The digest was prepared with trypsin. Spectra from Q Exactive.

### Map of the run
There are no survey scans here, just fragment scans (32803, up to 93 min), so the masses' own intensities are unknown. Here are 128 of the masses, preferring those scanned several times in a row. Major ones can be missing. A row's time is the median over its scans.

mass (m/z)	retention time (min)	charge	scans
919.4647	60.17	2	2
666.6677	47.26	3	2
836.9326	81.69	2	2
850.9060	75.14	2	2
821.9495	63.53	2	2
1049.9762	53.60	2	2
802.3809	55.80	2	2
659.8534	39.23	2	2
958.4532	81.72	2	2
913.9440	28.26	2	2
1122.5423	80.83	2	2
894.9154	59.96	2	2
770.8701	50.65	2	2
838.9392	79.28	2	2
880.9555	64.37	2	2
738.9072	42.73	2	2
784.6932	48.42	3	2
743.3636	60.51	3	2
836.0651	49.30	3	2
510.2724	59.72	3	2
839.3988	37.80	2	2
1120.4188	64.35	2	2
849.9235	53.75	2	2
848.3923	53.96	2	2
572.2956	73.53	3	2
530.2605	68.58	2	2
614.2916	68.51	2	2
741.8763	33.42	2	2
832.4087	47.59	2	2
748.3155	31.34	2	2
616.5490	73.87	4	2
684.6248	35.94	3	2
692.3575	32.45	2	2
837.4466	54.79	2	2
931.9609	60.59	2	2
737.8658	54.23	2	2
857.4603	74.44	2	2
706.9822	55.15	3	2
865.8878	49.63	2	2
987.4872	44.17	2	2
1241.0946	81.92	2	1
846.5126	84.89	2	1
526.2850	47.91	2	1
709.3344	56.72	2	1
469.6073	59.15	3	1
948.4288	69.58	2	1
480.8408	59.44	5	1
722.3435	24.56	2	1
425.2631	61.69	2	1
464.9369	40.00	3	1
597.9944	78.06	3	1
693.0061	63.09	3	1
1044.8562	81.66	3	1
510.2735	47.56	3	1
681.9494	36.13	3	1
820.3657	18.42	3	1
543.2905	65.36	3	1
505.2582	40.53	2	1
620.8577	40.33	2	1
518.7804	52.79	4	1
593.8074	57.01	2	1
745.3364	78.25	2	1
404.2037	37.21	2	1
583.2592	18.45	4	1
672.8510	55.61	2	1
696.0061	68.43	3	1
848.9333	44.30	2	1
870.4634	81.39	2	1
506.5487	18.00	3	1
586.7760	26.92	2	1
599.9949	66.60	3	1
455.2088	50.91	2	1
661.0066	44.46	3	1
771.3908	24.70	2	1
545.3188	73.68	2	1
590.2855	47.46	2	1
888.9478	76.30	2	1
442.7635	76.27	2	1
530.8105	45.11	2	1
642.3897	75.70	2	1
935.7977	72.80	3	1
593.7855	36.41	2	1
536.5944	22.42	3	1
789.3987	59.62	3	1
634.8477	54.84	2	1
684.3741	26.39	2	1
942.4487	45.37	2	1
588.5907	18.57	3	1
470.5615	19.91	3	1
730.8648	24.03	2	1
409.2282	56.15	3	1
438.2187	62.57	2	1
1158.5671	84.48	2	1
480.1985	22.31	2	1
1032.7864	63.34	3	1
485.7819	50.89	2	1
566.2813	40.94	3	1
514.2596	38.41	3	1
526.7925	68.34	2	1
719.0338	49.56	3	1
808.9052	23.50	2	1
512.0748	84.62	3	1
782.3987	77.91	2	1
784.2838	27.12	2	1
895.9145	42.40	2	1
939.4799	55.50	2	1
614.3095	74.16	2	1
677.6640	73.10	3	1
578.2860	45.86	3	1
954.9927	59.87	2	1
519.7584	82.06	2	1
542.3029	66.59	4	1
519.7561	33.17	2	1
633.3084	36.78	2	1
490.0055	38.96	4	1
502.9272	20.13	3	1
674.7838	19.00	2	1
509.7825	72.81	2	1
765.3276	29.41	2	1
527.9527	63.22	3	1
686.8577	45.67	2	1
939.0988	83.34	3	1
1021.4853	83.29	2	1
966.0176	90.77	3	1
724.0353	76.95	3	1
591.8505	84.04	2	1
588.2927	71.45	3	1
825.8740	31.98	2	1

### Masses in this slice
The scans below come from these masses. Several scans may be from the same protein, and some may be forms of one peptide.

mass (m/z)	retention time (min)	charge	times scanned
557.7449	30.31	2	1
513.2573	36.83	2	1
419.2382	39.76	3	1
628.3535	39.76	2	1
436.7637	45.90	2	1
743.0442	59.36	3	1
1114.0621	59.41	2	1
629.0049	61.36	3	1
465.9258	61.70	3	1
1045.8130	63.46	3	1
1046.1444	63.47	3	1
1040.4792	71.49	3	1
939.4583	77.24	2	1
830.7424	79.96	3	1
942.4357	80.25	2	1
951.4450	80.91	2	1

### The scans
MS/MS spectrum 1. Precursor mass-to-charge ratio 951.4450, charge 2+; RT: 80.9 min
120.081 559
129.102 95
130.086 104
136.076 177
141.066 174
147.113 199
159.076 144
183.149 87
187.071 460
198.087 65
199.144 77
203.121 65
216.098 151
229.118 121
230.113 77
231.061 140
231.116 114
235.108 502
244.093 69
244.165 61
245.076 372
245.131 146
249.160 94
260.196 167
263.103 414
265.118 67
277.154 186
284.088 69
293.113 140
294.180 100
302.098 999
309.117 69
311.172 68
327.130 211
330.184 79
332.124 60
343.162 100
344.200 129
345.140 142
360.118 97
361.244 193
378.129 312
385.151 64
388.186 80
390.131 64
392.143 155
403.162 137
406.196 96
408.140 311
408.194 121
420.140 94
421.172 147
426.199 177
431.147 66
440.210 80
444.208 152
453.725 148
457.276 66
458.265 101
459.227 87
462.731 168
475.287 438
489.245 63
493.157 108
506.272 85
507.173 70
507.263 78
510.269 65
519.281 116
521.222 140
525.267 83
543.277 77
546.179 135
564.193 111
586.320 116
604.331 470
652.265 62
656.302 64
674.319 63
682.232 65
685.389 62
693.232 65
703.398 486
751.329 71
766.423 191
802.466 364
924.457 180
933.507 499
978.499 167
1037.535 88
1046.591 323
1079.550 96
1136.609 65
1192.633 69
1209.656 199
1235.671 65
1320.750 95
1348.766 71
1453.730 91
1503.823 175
Putative peptide: ADDFDEYLMVVENTIK - 99%
Identified fragments:
147.11 y1+
260.20 y2+
361.24 y3+
475.29 y4+
604.33 y5+
703.40 y6+
802.47 y7+
933.51 y8+
1046.59 y9+
1209.66 y10+
1453.73 y12+
187.07 b2+
302.10 b3+
564.19 b5+
693.23 b6+
129.10 y1-H2O+
130.09 y1-NH3+
457.28 y4-H2O+
458.27 y4-NH3+
586.32 y5-H2O+
685.39 y6-H2O+
1192.63 y10-NH3+
284.09 b3-H2O+
546.18 b5-H2O+
159.08 a2+
198.09 internal NT-H2O
199.14 internal VV
203.12 internal MV-CO
216.10 internal NT
229.12 internal VE
231.06 internal DD
231.12 internal MV
235.11 internal DF-CO
244.09 internal EN
245.08 internal DE
245.13 internal LM
249.16 internal YL-CO
263.10 internal DF
265.12 internal EY-CO
277.15 internal YL
293.11 internal EY
327.13 internal ENT-H2O
330.18 internal MVV
343.16 internal VEN
344.20 internal LMV
345.14 internal ENT
378.13 internal DDF
388.19 internal EYL-H2O
390.13 internal DEY-H2O
392.14 internal FDE
406.20 internal EYL
408.14 internal DEY
408.19 internal YLM
444.21 internal VENT
459.23 internal MVVE
493.16 internal DDFD
507.17 internal DFDE
507.26 internal YLMV
521.22 internal DEYL
120.08 Imm-F
136.08 Imm-Y

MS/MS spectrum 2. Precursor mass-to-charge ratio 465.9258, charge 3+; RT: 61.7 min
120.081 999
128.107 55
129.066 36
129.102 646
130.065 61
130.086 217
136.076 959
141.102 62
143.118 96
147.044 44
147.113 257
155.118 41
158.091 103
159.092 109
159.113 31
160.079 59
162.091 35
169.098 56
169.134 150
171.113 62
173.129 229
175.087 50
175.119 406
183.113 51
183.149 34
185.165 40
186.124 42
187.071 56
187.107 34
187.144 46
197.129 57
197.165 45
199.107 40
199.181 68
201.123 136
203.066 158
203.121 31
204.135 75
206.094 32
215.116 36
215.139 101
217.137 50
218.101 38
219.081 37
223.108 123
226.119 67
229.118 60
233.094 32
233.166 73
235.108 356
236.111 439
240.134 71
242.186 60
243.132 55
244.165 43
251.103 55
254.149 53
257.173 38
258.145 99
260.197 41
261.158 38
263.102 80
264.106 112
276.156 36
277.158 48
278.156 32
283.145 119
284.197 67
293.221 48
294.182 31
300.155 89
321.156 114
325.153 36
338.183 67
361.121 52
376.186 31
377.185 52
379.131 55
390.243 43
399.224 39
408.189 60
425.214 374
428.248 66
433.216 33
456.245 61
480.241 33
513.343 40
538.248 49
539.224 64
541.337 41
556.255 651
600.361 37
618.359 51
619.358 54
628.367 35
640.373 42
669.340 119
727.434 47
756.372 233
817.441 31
Putative peptide: LKEGIVSIMSYR - 99%
Identified fragments:
175.12 y1+
338.18 y2+
425.21 y3+
556.26 y4+
669.34 y5+
756.37 y6+
242.19 b2+
428.25 b4+
541.34 b5+
727.43 b7+
158.09 y1-NH3+
321.16 y2-NH3+
408.19 y3-NH3+
538.25 y4-H2O+
539.22 y4-NH3+
513.34 a5+
300.16 internal EGI
399.22 internal EGIV
136.08 Imm-Y

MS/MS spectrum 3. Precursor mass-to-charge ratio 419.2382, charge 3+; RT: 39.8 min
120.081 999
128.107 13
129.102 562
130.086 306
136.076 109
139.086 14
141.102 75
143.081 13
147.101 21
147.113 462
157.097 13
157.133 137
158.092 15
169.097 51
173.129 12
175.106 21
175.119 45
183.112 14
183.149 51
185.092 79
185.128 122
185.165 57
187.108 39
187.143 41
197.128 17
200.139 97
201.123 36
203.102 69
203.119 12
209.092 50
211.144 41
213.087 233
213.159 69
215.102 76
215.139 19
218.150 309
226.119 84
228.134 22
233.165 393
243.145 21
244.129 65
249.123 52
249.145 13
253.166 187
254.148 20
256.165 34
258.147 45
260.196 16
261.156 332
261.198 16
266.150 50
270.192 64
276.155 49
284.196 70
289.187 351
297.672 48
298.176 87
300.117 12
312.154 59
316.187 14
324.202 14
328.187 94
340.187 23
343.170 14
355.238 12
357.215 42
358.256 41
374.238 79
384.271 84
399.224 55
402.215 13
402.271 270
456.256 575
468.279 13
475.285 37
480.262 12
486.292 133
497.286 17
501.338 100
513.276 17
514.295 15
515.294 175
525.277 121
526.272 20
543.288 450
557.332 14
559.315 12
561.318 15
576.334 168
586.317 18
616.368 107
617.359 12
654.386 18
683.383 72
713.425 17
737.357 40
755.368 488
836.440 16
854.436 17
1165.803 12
Putative peptide: LRADSPDVLAAK - 99%
Identified fragments:
147.11 y1+
218.15 y2+
289.19 y3+
402.27 y4+
501.34 y5+
616.37 y6+
713.43 y7+
357.22 y7++
270.19 b2+
456.26 b4+
543.29 b5+
755.37 b7+
854.44 b8+
129.10 y1-H2O+
130.09 y1-NH3+
200.14 y2-H2O+
201.12 y2-NH3+
253.17 b2-NH3+
324.20 b3-NH3+
525.28 b5-H2O+
737.36 b7-H2O+
515.29 a5+
143.08 internal AA
157.10 internal SP-CO
157.13 internal LA-CO
185.09 internal SP
185.13 internal LA
185.17 internal VL-CO
187.11 internal DV-CO
213.09 internal PD
213.16 internal VL
215.10 internal DV
256.17 internal LAA
284.20 internal VLA
300.12 internal DSP
312.15 internal PDV
328.19 internal DVL
343.17 internal RAD
399.22 internal DVLA

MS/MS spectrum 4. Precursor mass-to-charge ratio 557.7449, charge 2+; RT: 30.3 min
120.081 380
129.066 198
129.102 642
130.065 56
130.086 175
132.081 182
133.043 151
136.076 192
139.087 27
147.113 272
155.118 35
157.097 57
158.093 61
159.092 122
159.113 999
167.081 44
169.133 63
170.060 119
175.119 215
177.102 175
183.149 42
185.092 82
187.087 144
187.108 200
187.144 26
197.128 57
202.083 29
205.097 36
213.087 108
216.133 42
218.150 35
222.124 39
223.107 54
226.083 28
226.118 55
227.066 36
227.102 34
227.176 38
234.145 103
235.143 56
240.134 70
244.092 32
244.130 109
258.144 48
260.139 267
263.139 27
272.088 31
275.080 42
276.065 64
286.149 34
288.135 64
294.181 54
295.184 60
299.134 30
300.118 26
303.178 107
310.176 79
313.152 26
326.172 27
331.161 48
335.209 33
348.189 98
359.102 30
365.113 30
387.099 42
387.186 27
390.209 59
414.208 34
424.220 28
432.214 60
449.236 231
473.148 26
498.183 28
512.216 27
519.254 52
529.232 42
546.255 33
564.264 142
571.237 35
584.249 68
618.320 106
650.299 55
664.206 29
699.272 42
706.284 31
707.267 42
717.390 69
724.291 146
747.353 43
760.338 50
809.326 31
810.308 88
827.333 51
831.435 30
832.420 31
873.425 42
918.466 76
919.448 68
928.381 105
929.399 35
Putative peptide: SVGFC(+57.02)DTNSK - 99%
Identified fragments:
147.11 y1+
234.15 y2+
348.19 y3+
449.24 y4+
564.26 y5+
724.29 y6+
928.38 y8+
187.11 b2+
244.13 b3+
129.10 y1-H2O+
130.09 y1-NH3+
331.16 y3-NH3+
432.21 y4-NH3+
546.26 y5-H2O+
706.28 y6-H2O+
707.27 y6-NH3+
226.12 b3-H2O+
159.11 a2+
216.13 a3+
120.08 Imm-F
133.04 Imm-C(cam)

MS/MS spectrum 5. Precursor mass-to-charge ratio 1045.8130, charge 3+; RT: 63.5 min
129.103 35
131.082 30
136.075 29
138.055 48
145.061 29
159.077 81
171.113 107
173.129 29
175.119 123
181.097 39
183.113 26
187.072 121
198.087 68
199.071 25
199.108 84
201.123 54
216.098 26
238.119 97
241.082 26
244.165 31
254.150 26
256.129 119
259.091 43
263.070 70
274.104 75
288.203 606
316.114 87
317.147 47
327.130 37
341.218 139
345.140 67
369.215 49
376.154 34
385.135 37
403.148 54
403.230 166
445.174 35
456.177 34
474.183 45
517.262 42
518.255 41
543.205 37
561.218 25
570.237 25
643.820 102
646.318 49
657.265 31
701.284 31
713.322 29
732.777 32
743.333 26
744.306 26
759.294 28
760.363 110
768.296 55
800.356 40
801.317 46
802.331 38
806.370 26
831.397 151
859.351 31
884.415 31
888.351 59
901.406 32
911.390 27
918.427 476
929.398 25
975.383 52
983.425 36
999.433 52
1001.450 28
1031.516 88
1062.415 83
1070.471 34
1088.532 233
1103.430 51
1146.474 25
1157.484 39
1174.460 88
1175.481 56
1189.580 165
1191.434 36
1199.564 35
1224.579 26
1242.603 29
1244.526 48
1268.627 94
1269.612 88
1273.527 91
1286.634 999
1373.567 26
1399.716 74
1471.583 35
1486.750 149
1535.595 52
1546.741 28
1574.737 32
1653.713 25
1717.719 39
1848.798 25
Putative peptide: ASGEESSSGSSHAVM(+15.99)DISLPTGISANQDDLR isolated at M+1 - 99%
Identified fragments:
175.12 y1+
288.20 y2+
403.23 y3+
518.26 y4+
646.32 y5+
760.36 y6+
831.40 y7+
918.43 y8+
1031.52 y9+
1088.53 y10+
1189.58 y11+
1286.63 y12+
643.82 y12++
1399.72 y13+
1486.75 y14+
159.08 b2+
216.10 b3+
345.14 b4+
474.18 b5+
561.22 b6+
1103.43 b12+
1174.46 b13+
1273.53 b14+
1535.60 b16+
768.30 b16++
1848.80 b19+
743.33 y6-NH3+
901.41 y8-NH3+
1268.63 y12-H2O+
1269.61 y12-NH3+
198.09 b3-H2O+
327.13 b4-H2O+
456.18 b5-H2O+
543.21 b6-H2O+
759.29 b16-H2O++
859.35 b18-H2O++
131.08 a2+
317.15 a4+
145.06 internal SG
171.11 internal AV
173.13 internal IS-CO
181.10 internal PT-H2O
183.11 internal IS-H2O
187.07 internal GE
199.11 internal PT
201.12 internal IS
238.12 internal PTG-H2O
241.08 internal EE-H2O
256.13 internal PTG
259.09 internal EE
263.07 internal M(+15.99)D
274.10 internal SGE
316.11 internal GEE
369.22 internal LPTG
376.15 internal M(+15.99)DI
403.15 internal SGEE

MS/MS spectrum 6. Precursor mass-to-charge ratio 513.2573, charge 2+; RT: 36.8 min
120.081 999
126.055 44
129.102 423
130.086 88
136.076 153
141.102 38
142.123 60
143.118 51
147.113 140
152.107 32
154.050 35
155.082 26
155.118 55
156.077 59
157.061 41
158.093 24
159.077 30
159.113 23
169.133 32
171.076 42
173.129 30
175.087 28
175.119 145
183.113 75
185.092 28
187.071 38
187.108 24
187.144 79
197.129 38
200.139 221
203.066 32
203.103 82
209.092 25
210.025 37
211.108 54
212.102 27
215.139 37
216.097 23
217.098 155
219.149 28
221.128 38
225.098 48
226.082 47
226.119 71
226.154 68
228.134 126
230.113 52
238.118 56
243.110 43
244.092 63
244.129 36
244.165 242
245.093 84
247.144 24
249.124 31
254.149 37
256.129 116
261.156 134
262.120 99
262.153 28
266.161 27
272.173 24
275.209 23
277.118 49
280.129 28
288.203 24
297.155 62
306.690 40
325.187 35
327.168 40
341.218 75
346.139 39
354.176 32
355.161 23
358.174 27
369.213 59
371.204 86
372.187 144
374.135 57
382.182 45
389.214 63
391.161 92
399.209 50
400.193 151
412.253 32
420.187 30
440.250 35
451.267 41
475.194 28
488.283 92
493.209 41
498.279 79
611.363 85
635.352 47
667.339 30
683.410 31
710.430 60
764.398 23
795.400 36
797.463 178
Putative peptide: FNEFVQNK - 99%
Identified fragments:
147.11 y1+
261.16 y2+
389.21 y3+
488.28 y4+
635.35 y5+
764.40 y6+
262.12 b2+
391.16 b3+
129.10 y1-H2O+
130.09 y1-NH3+
244.13 y2-NH3+
371.20 y3-H2O+
372.19 y3-NH3+
245.09 b2-NH3+
374.14 b3-NH3+
120.08 Imm-F

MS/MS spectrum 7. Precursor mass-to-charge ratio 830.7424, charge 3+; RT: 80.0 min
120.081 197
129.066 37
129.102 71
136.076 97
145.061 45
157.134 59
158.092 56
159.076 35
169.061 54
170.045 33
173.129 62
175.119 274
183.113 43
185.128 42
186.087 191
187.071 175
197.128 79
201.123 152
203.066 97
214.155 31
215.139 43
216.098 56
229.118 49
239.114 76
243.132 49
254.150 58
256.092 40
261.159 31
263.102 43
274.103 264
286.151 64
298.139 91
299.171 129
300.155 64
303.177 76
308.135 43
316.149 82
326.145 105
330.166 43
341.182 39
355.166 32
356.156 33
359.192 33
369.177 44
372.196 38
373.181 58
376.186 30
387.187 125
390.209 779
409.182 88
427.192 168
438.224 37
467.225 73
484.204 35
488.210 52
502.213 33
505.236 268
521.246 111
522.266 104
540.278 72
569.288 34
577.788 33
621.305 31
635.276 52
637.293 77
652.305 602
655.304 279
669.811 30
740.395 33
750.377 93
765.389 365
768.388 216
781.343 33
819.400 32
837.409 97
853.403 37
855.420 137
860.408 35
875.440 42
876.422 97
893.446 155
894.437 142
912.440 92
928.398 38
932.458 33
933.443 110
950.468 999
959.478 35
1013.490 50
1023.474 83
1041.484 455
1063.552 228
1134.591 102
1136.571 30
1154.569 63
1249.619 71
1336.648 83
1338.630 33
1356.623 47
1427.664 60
Putative peptide: STHTLDLSGELSDALGQIFDSQR - 99%
Identified fragments:
175.12 y1+
303.18 y2+
390.21 y3+
505.24 y4+
652.31 y5+
765.39 y6+
893.45 y7+
950.47 y8+
1063.55 y9+
1134.59 y10+
1249.62 y11+
1336.65 y12+
326.15 b3+
427.19 b4+
540.28 b5+
655.30 b6+
768.39 b7+
855.42 b8+
912.44 b9+
1041.48 b10+
521.25 b10++
1154.57 b11+
577.79 b11++
621.31 b12++
1356.62 b13+
1427.66 b14+
158.09 y1-NH3+
286.15 y2-NH3+
372.20 y3-H2O+
373.18 y3-NH3+
488.21 y4-NH3+
635.28 y5-NH3+
875.44 y7-H2O+
876.42 y7-NH3+
438.22 y7-H2O++
932.46 y8-H2O+
933.44 y8-NH3+
467.23 y8-NH3++
853.40 y16-NH3++
308.14 b3-H2O+
409.18 b4-H2O+
522.27 b5-H2O+
637.29 b6-H2O+
750.38 b7-H2O+
837.41 b8-H2O+
894.44 b9-H2O+
1023.47 b10-H2O+
669.81 b13-H2O++
740.40 a7+
1013.49 a10+
145.06 internal SG
157.13 internal AL-CO
159.08 internal GE-CO
169.06 internal GE-H2O
173.13 internal LS-CO
183.11 internal LS-H2O
185.13 internal AL
186.09 internal GQ
187.07 internal GE
197.13 internal TL-H2O
201.12 internal LS
203.07 internal SD
215.14 internal TL
216.10 internal SQ
229.12 internal LD
239.11 internal TH
243.13 internal EL
256.09 internal SGE-H2O
261.16 internal IF
263.10 internal FD
274.10 internal SGE
298.14 internal DLS-H2O
299.17 internal LGQ
300.16 internal GEL
316.15 internal DLS
330.17 internal TLD
376.19 internal IFD
387.19 internal LSGE
120.08 Imm-F

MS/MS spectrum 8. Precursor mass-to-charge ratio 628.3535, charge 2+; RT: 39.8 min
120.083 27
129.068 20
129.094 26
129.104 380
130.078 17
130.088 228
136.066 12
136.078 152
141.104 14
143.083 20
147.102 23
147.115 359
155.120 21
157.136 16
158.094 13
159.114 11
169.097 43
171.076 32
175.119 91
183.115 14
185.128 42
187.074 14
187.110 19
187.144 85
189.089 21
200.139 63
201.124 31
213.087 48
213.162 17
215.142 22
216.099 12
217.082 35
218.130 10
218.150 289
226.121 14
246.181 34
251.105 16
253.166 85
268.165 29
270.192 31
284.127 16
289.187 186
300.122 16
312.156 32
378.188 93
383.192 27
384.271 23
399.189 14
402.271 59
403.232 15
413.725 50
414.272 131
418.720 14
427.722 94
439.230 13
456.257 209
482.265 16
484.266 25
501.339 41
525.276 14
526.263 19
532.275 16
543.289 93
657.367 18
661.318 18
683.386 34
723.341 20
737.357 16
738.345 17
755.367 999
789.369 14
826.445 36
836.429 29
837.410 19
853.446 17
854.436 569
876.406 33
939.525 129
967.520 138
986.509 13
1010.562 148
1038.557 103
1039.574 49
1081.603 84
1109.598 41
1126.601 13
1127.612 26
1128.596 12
Same neutral mass as scan 3, at another charge and at about the same time. Recurring here: scan 3's b5+, b7+, b8+, y1+, y2+, y3+, y4+ and y5+.
Putative peptide: LRADSPDVLAAK - 99%
Identified fragments:
147.12 y1+
218.15 y2+
289.19 y3+
402.27 y4+
501.34 y5+
986.51 y10+
270.19 b2+
456.26 b4+
543.29 b5+
755.37 b7+
378.19 b7++
854.44 b8+
427.72 b8++
967.52 b9+
484.27 b9++
1038.56 b10+
1109.60 b11+
130.09 y1-NH3+
200.14 y2-H2O+
201.12 y2-NH3+
253.17 b2-NH3+
439.23 b4-NH3+
525.28 b5-H2O+
526.26 b5-NH3+
737.36 b7-H2O+
738.35 b7-NH3+
836.43 b8-H2O+
837.41 b8-NH3+
418.72 b8-H2O++
826.45 a8+
939.53 a9+
1010.56 a10+
1081.60 a11+
185.13 internal LA
213.09 internal PD
300.12 internal DSP
312.16 internal PDV
399.19 internal SPDV

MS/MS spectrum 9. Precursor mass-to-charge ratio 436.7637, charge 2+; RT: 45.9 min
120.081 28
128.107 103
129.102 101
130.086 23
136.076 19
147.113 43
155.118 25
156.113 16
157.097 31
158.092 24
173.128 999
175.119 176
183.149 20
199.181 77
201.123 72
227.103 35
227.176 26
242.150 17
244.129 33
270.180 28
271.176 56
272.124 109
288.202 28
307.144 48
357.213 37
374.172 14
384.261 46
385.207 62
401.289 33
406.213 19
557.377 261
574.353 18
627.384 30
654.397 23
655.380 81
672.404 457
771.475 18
Putative peptide: TVDGVLIR - 99%
Identified fragments:
175.12 y1+
288.20 y2+
401.29 y3+
557.38 y5+
672.40 y6+
771.48 y7+
201.12 b2+
158.09 y1-NH3+
271.18 y2-NH3+
384.26 y3-NH3+
654.40 y6-H2O+
655.38 y6-NH3+
173.13 a2+
129.10 internal GV-CO
157.10 internal GV
199.18 internal LI-CO
227.18 internal LI
270.18 internal GVL
272.12 internal VDG
385.21 internal DGVL

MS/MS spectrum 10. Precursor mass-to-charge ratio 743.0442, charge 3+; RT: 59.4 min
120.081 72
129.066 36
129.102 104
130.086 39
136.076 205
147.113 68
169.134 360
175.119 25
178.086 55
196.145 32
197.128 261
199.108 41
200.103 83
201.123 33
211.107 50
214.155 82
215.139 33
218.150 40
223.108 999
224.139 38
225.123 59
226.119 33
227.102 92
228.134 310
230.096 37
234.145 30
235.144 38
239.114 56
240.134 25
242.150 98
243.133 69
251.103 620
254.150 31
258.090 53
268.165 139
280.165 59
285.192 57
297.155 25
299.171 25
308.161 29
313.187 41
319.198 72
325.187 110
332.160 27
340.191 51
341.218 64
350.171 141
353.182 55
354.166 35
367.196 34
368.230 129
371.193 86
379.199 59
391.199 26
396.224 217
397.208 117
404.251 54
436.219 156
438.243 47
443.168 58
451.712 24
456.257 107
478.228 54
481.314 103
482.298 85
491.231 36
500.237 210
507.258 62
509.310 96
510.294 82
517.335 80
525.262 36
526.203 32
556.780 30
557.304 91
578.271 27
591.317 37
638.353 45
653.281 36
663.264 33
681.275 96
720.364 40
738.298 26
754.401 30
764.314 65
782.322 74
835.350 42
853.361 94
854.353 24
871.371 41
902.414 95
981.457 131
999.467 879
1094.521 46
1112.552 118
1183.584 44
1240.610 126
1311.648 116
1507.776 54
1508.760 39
Putative peptide: SYVQLEPVAGALPC(+57.02)GQTHTAK - 99%
Identified fragments:
147.11 y1+
218.15 y2+
319.20 y3+
456.26 y4+
557.30 y5+
902.41 y8+
451.71 y8++
999.47 y9+
500.24 y9++
1112.55 y10+
556.78 y10++
1183.58 y11+
1240.61 y12+
1311.65 y13+
1507.78 y15+
251.10 b2+
350.17 b3+
478.23 b4+
591.32 b5+
720.36 b6+
129.10 y1-H2O+
130.09 y1-NH3+
201.12 y2-NH3+
438.24 y4-H2O+
981.46 y9-H2O+
491.23 y9-H2O++
332.16 b3-H2O+
223.11 a2+
129.07 internal AG
169.13 internal PV-CO
197.13 internal PV
199.11 internal EP-CO
200.10 internal AGA
214.16 internal QL-CO
215.14 internal LE-CO
225.12 internal LE-H2O
227.10 internal EP
228.13 internal VQ
230.10 internal PC(+57.02)-CO
239.11 internal TH
242.15 internal QL
243.13 internal LE
258.09 internal PC(+57.02)
268.17 internal PVA
299.17 internal VAGA
313.19 internal AGAL
325.19 internal PVAG
341.22 internal VQL
353.18 internal QLE-H2O
371.19 internal QLE
391.20 internal YVQ
396.22 internal PVAGA
397.21 internal EPVA
443.17 internal PC(+57.02)GQ
509.31 internal PVAGAL
681.28 internal PC(+57.02)GQTH
136.08 Imm-Y

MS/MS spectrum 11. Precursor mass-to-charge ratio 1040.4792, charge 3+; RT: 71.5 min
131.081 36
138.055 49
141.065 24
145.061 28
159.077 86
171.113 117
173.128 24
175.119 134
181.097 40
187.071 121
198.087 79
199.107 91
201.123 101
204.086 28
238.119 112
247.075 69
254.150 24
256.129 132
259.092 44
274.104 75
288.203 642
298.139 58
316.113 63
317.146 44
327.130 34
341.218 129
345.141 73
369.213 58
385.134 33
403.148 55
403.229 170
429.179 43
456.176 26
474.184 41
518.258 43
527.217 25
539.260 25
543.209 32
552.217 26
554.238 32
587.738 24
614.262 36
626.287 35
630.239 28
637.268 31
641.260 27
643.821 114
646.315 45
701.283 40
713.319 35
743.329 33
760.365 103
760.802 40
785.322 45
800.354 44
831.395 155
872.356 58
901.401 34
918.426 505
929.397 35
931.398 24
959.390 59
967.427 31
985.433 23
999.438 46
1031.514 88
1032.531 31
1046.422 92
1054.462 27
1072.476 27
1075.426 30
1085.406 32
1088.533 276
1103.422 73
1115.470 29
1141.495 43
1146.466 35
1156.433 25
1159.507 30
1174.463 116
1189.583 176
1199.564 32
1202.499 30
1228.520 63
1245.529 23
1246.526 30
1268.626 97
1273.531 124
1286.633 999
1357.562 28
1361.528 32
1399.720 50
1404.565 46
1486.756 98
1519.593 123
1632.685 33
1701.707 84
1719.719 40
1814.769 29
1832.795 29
Putative peptide: ASGEESSSGSSHAVMDISLPTGISANQDDLR isolated at M+1 - 99%
Identified fragments:
175.12 y1+
288.20 y2+
403.23 y3+
518.26 y4+
646.32 y5+
760.37 y6+
831.40 y7+
918.43 y8+
1031.51 y9+
1088.53 y10+
1189.58 y11+
1286.63 y12+
643.82 y12++
1399.72 y13+
1486.76 y14+
159.08 b2+
345.14 b4+
474.18 b5+
1103.42 b12+
552.22 b12++
1174.46 b13+
587.74 b13++
1273.53 b14+
637.27 b14++
1404.57 b15+
1519.59 b16+
1632.69 b17+
1719.72 b18+
1832.80 b19+
743.33 y6-NH3+
901.40 y8-NH3+
1268.63 y12-H2O+
141.07 b2-H2O+
198.09 b3-H2O+
327.13 b4-H2O+
456.18 b5-H2O+
543.21 b6-H2O+
630.24 b7-H2O+
1085.41 b12-H2O+
1701.71 b18-H2O+
1814.77 b19-H2O+
131.08 a2+
317.15 a4+
1075.43 a12+
1146.47 a13+
1245.53 a14+
145.06 internal SG
171.11 internal AV
173.13 internal IS-CO
181.10 internal PT-H2O
187.07 internal GE
199.11 internal PT
201.12 internal IS
238.12 internal PTG-H2O
247.08 internal MD
256.13 internal PTG
259.09 internal EE
274.10 internal SGE
316.11 internal GEE
369.21 internal LPTG
403.15 internal SGEE
1246.53 a14+ isotope

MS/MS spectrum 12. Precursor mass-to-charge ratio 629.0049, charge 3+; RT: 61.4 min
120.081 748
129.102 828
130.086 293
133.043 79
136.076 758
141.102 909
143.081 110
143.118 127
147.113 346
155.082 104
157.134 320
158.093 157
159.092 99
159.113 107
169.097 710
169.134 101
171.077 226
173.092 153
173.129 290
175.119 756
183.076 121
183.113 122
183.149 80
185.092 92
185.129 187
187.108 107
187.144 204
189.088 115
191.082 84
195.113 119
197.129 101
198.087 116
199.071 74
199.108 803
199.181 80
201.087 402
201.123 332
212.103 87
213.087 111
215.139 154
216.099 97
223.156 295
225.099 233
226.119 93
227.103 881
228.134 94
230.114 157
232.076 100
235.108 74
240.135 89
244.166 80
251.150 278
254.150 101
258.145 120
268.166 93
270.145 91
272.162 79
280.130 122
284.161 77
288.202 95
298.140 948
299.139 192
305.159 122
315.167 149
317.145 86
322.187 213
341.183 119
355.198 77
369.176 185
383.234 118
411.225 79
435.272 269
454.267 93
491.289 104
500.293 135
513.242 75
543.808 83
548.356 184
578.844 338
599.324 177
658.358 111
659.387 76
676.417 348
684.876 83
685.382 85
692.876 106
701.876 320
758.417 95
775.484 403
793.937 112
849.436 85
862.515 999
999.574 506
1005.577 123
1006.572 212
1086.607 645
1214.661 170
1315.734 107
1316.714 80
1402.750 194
Putative peptide: APEAISTQSHSVQILFR isolated at M+1 - 99%
Identified fragments:
175.12 y1+
322.19 y2+
435.27 y3+
548.36 y4+
676.42 y5+
775.48 y6+
862.52 y7+
999.57 y8+
500.29 y8++
1086.61 y9+
543.81 y9++
1214.66 y10+
658.36 y11++
1402.75 y12+
701.88 y12++
758.42 y13++
793.94 y14++
169.10 b2+
298.14 b3+
369.18 b4+
158.09 y1-NH3+
305.16 y2-NH3+
659.39 y5-NH3+
491.29 y8-H2O++
599.32 y10-NH3++
692.88 y12-H2O++
280.13 b3-H2O+
141.10 a2+
270.15 a3+
341.18 a4+
157.13 internal AI-CO
159.11 internal SV-CO
171.08 internal ST-H2O
173.09 internal EA-CO
173.13 internal IS-CO
183.08 internal EA-H2O
183.11 internal IS-H2O
185.13 internal AI
187.11 internal SV
189.09 internal ST
198.09 internal QS-H2O
199.11 internal PE-CO
201.09 internal EA
201.12 internal IS
212.10 internal TQ-H2O
216.10 internal QS
225.10 internal SH
227.10 internal PE
228.13 internal VQ
230.11 internal TQ
254.15 internal AIS-H2O
272.16 internal AIS
315.17 internal SVQ
317.15 internal STQ
411.23 internal PEAI
120.08 Imm-F

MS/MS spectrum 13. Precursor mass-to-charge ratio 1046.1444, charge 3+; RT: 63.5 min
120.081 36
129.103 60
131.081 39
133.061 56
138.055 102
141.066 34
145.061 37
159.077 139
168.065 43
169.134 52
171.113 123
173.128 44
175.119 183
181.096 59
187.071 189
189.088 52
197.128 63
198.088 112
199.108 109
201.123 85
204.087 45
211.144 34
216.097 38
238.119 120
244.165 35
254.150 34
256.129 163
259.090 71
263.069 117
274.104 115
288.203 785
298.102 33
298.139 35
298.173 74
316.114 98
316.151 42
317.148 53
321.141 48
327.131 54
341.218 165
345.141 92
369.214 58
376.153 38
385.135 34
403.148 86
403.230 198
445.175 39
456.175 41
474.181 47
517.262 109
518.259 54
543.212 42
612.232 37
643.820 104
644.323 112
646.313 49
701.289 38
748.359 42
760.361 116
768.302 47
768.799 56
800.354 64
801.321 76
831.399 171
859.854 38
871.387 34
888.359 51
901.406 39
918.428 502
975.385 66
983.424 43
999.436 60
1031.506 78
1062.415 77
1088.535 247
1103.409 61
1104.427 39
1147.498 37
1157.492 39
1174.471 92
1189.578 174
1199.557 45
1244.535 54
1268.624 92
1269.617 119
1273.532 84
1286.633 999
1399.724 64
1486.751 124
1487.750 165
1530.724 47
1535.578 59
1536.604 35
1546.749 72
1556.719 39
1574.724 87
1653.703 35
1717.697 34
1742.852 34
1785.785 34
Putative peptide: ASGEESSSGSSHAVM(+15.99)DISLPTGISANQDDLR isolated at M+2 - 99%
Identified fragments:
175.12 y1+
288.20 y2+
403.23 y3+
518.26 y4+
646.31 y5+
760.36 y6+
831.40 y7+
918.43 y8+
1031.51 y9+
1088.54 y10+
1189.58 y11+
1286.63 y12+
643.82 y12++
1399.72 y13+
1486.75 y14+
159.08 b2+
216.10 b3+
345.14 b4+
474.18 b5+
1103.41 b12+
1174.47 b13+
1273.53 b14+
1535.58 b16+
768.30 b16++
901.41 y8-NH3+
1268.62 y12-H2O+
1269.62 y12-NH3+
141.07 b2-H2O+
198.09 b3-H2O+
327.13 b4-H2O+
456.18 b5-H2O+
543.21 b6-H2O+
1717.70 b18-H2O+
131.08 a2+
317.15 a4+
145.06 internal SG
171.11 internal AV
173.13 internal IS-CO
181.10 internal PT-H2O
187.07 internal GE
199.11 internal PT
201.12 internal IS
211.14 internal LP
238.12 internal PTG-H2O
256.13 internal PTG
259.09 internal EE
263.07 internal M(+15.99)D
274.10 internal SGE
298.10 internal GEE-H2O
298.14 internal DIS-H2O
316.11 internal GEE
316.15 internal DIS
369.21 internal LPTG
376.15 internal M(+15.99)DI
403.15 internal SGEE
644.32 y12++ isotope
768.80 b16++ isotope
1487.75 y14+ isotope

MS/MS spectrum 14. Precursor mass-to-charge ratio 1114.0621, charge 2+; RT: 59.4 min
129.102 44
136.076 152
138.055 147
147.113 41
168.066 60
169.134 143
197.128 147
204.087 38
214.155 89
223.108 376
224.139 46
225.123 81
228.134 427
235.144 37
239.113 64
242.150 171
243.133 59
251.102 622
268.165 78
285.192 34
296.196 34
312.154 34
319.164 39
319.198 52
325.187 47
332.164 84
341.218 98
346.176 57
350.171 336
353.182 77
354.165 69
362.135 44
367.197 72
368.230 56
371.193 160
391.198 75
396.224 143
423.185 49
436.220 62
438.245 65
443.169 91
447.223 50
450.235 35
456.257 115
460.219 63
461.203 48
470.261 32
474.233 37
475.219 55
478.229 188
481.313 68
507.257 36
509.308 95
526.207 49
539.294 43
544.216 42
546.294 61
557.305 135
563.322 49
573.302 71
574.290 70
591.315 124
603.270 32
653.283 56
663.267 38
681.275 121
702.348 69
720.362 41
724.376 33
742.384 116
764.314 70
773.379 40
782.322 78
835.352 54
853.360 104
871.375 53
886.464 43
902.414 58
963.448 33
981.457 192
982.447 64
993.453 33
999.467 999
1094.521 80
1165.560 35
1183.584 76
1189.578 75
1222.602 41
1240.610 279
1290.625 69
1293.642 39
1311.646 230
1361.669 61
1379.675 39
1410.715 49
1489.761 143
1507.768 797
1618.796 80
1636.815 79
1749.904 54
Same neutral mass as scan 10, in a different charge state and at about the same time. Shared peaks include scan 10's y4+, y5+, y8+, y9+, y11+, y12+, y13+ and y15+.
Putative peptide: SYVQLEPVAGALPC(+57.02)GQTHTAK - 99%
Identified fragments:
147.11 y1+
319.20 y3+
456.26 y4+
557.31 y5+
742.38 y7+
902.41 y8+
999.47 y9+
1183.58 y11+
1240.61 y12+
1311.65 y13+
1410.72 y14+
1507.77 y15+
1636.82 y16+
1749.90 y17+
251.10 b2+
350.17 b3+
478.23 b4+
591.32 b5+
720.36 b6+
129.10 y1-H2O+
438.25 y4-H2O+
539.29 y5-H2O+
724.38 y7-H2O+
981.46 y9-H2O+
982.45 y9-NH3+
1222.60 y12-H2O+
1293.64 y13-H2O+
1489.76 y15-H2O+
1618.80 y16-H2O+
332.16 b3-H2O+
460.22 b4-H2O+
461.20 b4-NH3+
573.30 b5-H2O+
574.29 b5-NH3+
702.35 b6-H2O+
223.11 a2+
450.24 a4+
563.32 a5+
169.13 internal PV-CO
197.13 internal PV
214.16 internal QL-CO
225.12 internal LE-H2O
228.13 internal VQ
239.11 internal TH
242.15 internal QL
243.13 internal LE
268.17 internal PVA
325.19 internal PVAG
341.22 internal VQL
353.18 internal QLE-H2O
371.19 internal QLE
391.20 internal YVQ
396.22 internal PVAGA
443.17 internal PC(+57.02)GQ
470.26 internal VQLE
509.31 internal PVAGAL
544.22 internal PC(+57.02)GQT
681.28 internal PC(+57.02)GQTH
136.08 Imm-Y

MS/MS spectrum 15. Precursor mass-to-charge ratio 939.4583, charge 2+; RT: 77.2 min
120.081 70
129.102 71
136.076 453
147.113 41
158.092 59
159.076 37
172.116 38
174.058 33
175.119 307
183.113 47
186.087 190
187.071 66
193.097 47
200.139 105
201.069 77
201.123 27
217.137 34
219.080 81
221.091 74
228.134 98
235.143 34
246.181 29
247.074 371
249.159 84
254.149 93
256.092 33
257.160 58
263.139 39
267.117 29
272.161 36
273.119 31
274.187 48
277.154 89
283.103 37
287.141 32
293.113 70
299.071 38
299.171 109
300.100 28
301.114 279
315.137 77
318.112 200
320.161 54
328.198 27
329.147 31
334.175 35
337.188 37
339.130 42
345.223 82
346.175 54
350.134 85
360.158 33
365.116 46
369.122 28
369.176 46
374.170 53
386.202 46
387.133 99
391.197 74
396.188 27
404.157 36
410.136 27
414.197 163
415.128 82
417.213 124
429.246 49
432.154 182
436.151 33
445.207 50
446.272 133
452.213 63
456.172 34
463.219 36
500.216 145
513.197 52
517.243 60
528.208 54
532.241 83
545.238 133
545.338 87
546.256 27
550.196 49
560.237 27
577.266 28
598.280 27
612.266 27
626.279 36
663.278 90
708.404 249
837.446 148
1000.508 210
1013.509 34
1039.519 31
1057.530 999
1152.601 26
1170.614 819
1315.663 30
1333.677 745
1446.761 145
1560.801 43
Putative peptide: MDANLYLGYEYVTAVR - 99%
Identified fragments:
175.12 y1+
274.19 y2+
345.22 y3+
446.27 y4+
545.34 y5+
708.40 y6+
837.45 y7+
1000.51 y8+
1057.53 y9+
1170.61 y10+
1333.68 y11+
1446.76 y12+
1560.80 y13+
247.07 b2+
318.11 b3+
432.15 b4+
545.24 b5+
158.09 y1-NH3+
257.16 y2-NH3+
328.20 y3-NH3+
429.25 y4-NH3+
1039.52 y9-H2O+
1152.60 y10-H2O+
1315.66 y11-H2O+
300.10 b3-H2O+
415.13 b4-NH3+
528.21 b5-NH3+
219.08 a2+
404.16 a4+
517.24 a5+
159.08 internal DA-CO
183.11 internal VT-H2O
186.09 internal AN
187.07 internal DA
193.10 internal GY-CO
200.14 internal NL-CO
201.12 internal VT
221.09 internal GY
228.13 internal NL
235.14 internal YV-CO
249.16 internal LY-CO
254.15 internal VTA-H2O
263.14 internal YV
272.16 internal VTA
277.15 internal LY
293.11 internal YE
299.17 internal ANL
301.11 internal DAN
334.18 internal YLG
350.13 internal GYE
391.20 internal NLY
414.20 internal DANL
456.17 internal YEY
463.22 internal LGYE
513.20 internal GYEY
136.08 Imm-Y

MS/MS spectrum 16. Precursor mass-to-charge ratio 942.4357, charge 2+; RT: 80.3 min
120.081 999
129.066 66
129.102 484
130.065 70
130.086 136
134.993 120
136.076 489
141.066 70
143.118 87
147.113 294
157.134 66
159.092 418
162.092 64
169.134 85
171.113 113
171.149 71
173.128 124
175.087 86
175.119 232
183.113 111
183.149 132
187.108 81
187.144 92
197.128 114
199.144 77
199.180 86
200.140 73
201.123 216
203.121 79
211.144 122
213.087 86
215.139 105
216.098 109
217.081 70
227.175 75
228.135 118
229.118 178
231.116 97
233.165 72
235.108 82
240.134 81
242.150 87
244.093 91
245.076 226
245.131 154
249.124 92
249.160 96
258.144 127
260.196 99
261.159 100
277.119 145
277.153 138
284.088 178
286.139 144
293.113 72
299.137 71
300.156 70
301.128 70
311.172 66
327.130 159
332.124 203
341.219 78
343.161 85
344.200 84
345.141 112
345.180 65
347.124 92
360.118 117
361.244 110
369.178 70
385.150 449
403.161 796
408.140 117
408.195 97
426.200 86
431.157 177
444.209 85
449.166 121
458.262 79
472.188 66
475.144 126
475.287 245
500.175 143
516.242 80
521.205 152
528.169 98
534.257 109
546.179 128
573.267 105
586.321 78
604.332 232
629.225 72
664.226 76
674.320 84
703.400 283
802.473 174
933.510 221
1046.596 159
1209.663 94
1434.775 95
Putative peptide: ADD(-18.01)FDEYLMVVENTIK - 40%; alternatively AD(-18.01)DFDEYLMVVENTIK - 40%; alternatively ADDFD(-18.01)EYLMVVENTIK - 10%
Identified fragments under the best match:
147.11 y1+
260.20 y2+
361.24 y3+
475.29 y4+
604.33 y5+
703.40 y6+
802.47 y7+
933.51 y8+
1046.60 y9+
1209.66 y10+
284.09 b3+
431.16 b4+
546.18 b5+
129.10 y1-H2O+
130.09 y1-NH3+
458.26 y4-NH3+
586.32 y5-H2O+
528.17 b5-H2O+
403.16 a4+
327.13 internal ENT-H2O
343.16 internal VEN
344.20 internal LMV
345.14 internal ENT
360.12 internal DD(-18.01)F
408.14 internal DEY
408.20 internal YLM
444.21 internal VENT
475.14 internal DD(-18.01)FD
120.08 Imm-F
136.08 Imm-Y

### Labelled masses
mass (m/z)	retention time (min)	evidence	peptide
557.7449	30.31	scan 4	SVGFC(+57.02)DTNSK
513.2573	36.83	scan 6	FNEFVQNK
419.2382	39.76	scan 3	LRADSPDVLAAK
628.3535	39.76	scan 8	LRADSPDVLAAK
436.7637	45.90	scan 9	TVDGVLIR
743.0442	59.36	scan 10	SYVQLEPVAGALPC(+57.02)GQTHTAK
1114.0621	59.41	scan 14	SYVQLEPVAGALPC(+57.02)GQTHTAK
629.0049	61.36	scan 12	APEAISTQSHSVQILFR isolated at M+1
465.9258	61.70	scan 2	LKEGIVSIMSYR
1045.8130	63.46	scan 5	ASGEESSSGSSHAVM(+15.99)DISLPTGISANQDDLR isolated at M+1
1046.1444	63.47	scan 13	ASGEESSSGSSHAVM(+15.99)DISLPTGISANQDDLR isolated at M+2
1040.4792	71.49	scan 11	ASGEESSSGSSHAVMDISLPTGISANQDDLR isolated at M+1
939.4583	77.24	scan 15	MDANLYLGYEYVTAVR
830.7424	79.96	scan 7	STHTLDLSGELSDALGQIFDSQR
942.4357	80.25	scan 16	ADD(-18.01)FDEYLMVVENTIK (site uncertain)
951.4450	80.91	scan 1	ADDFDEYLMVVENTIK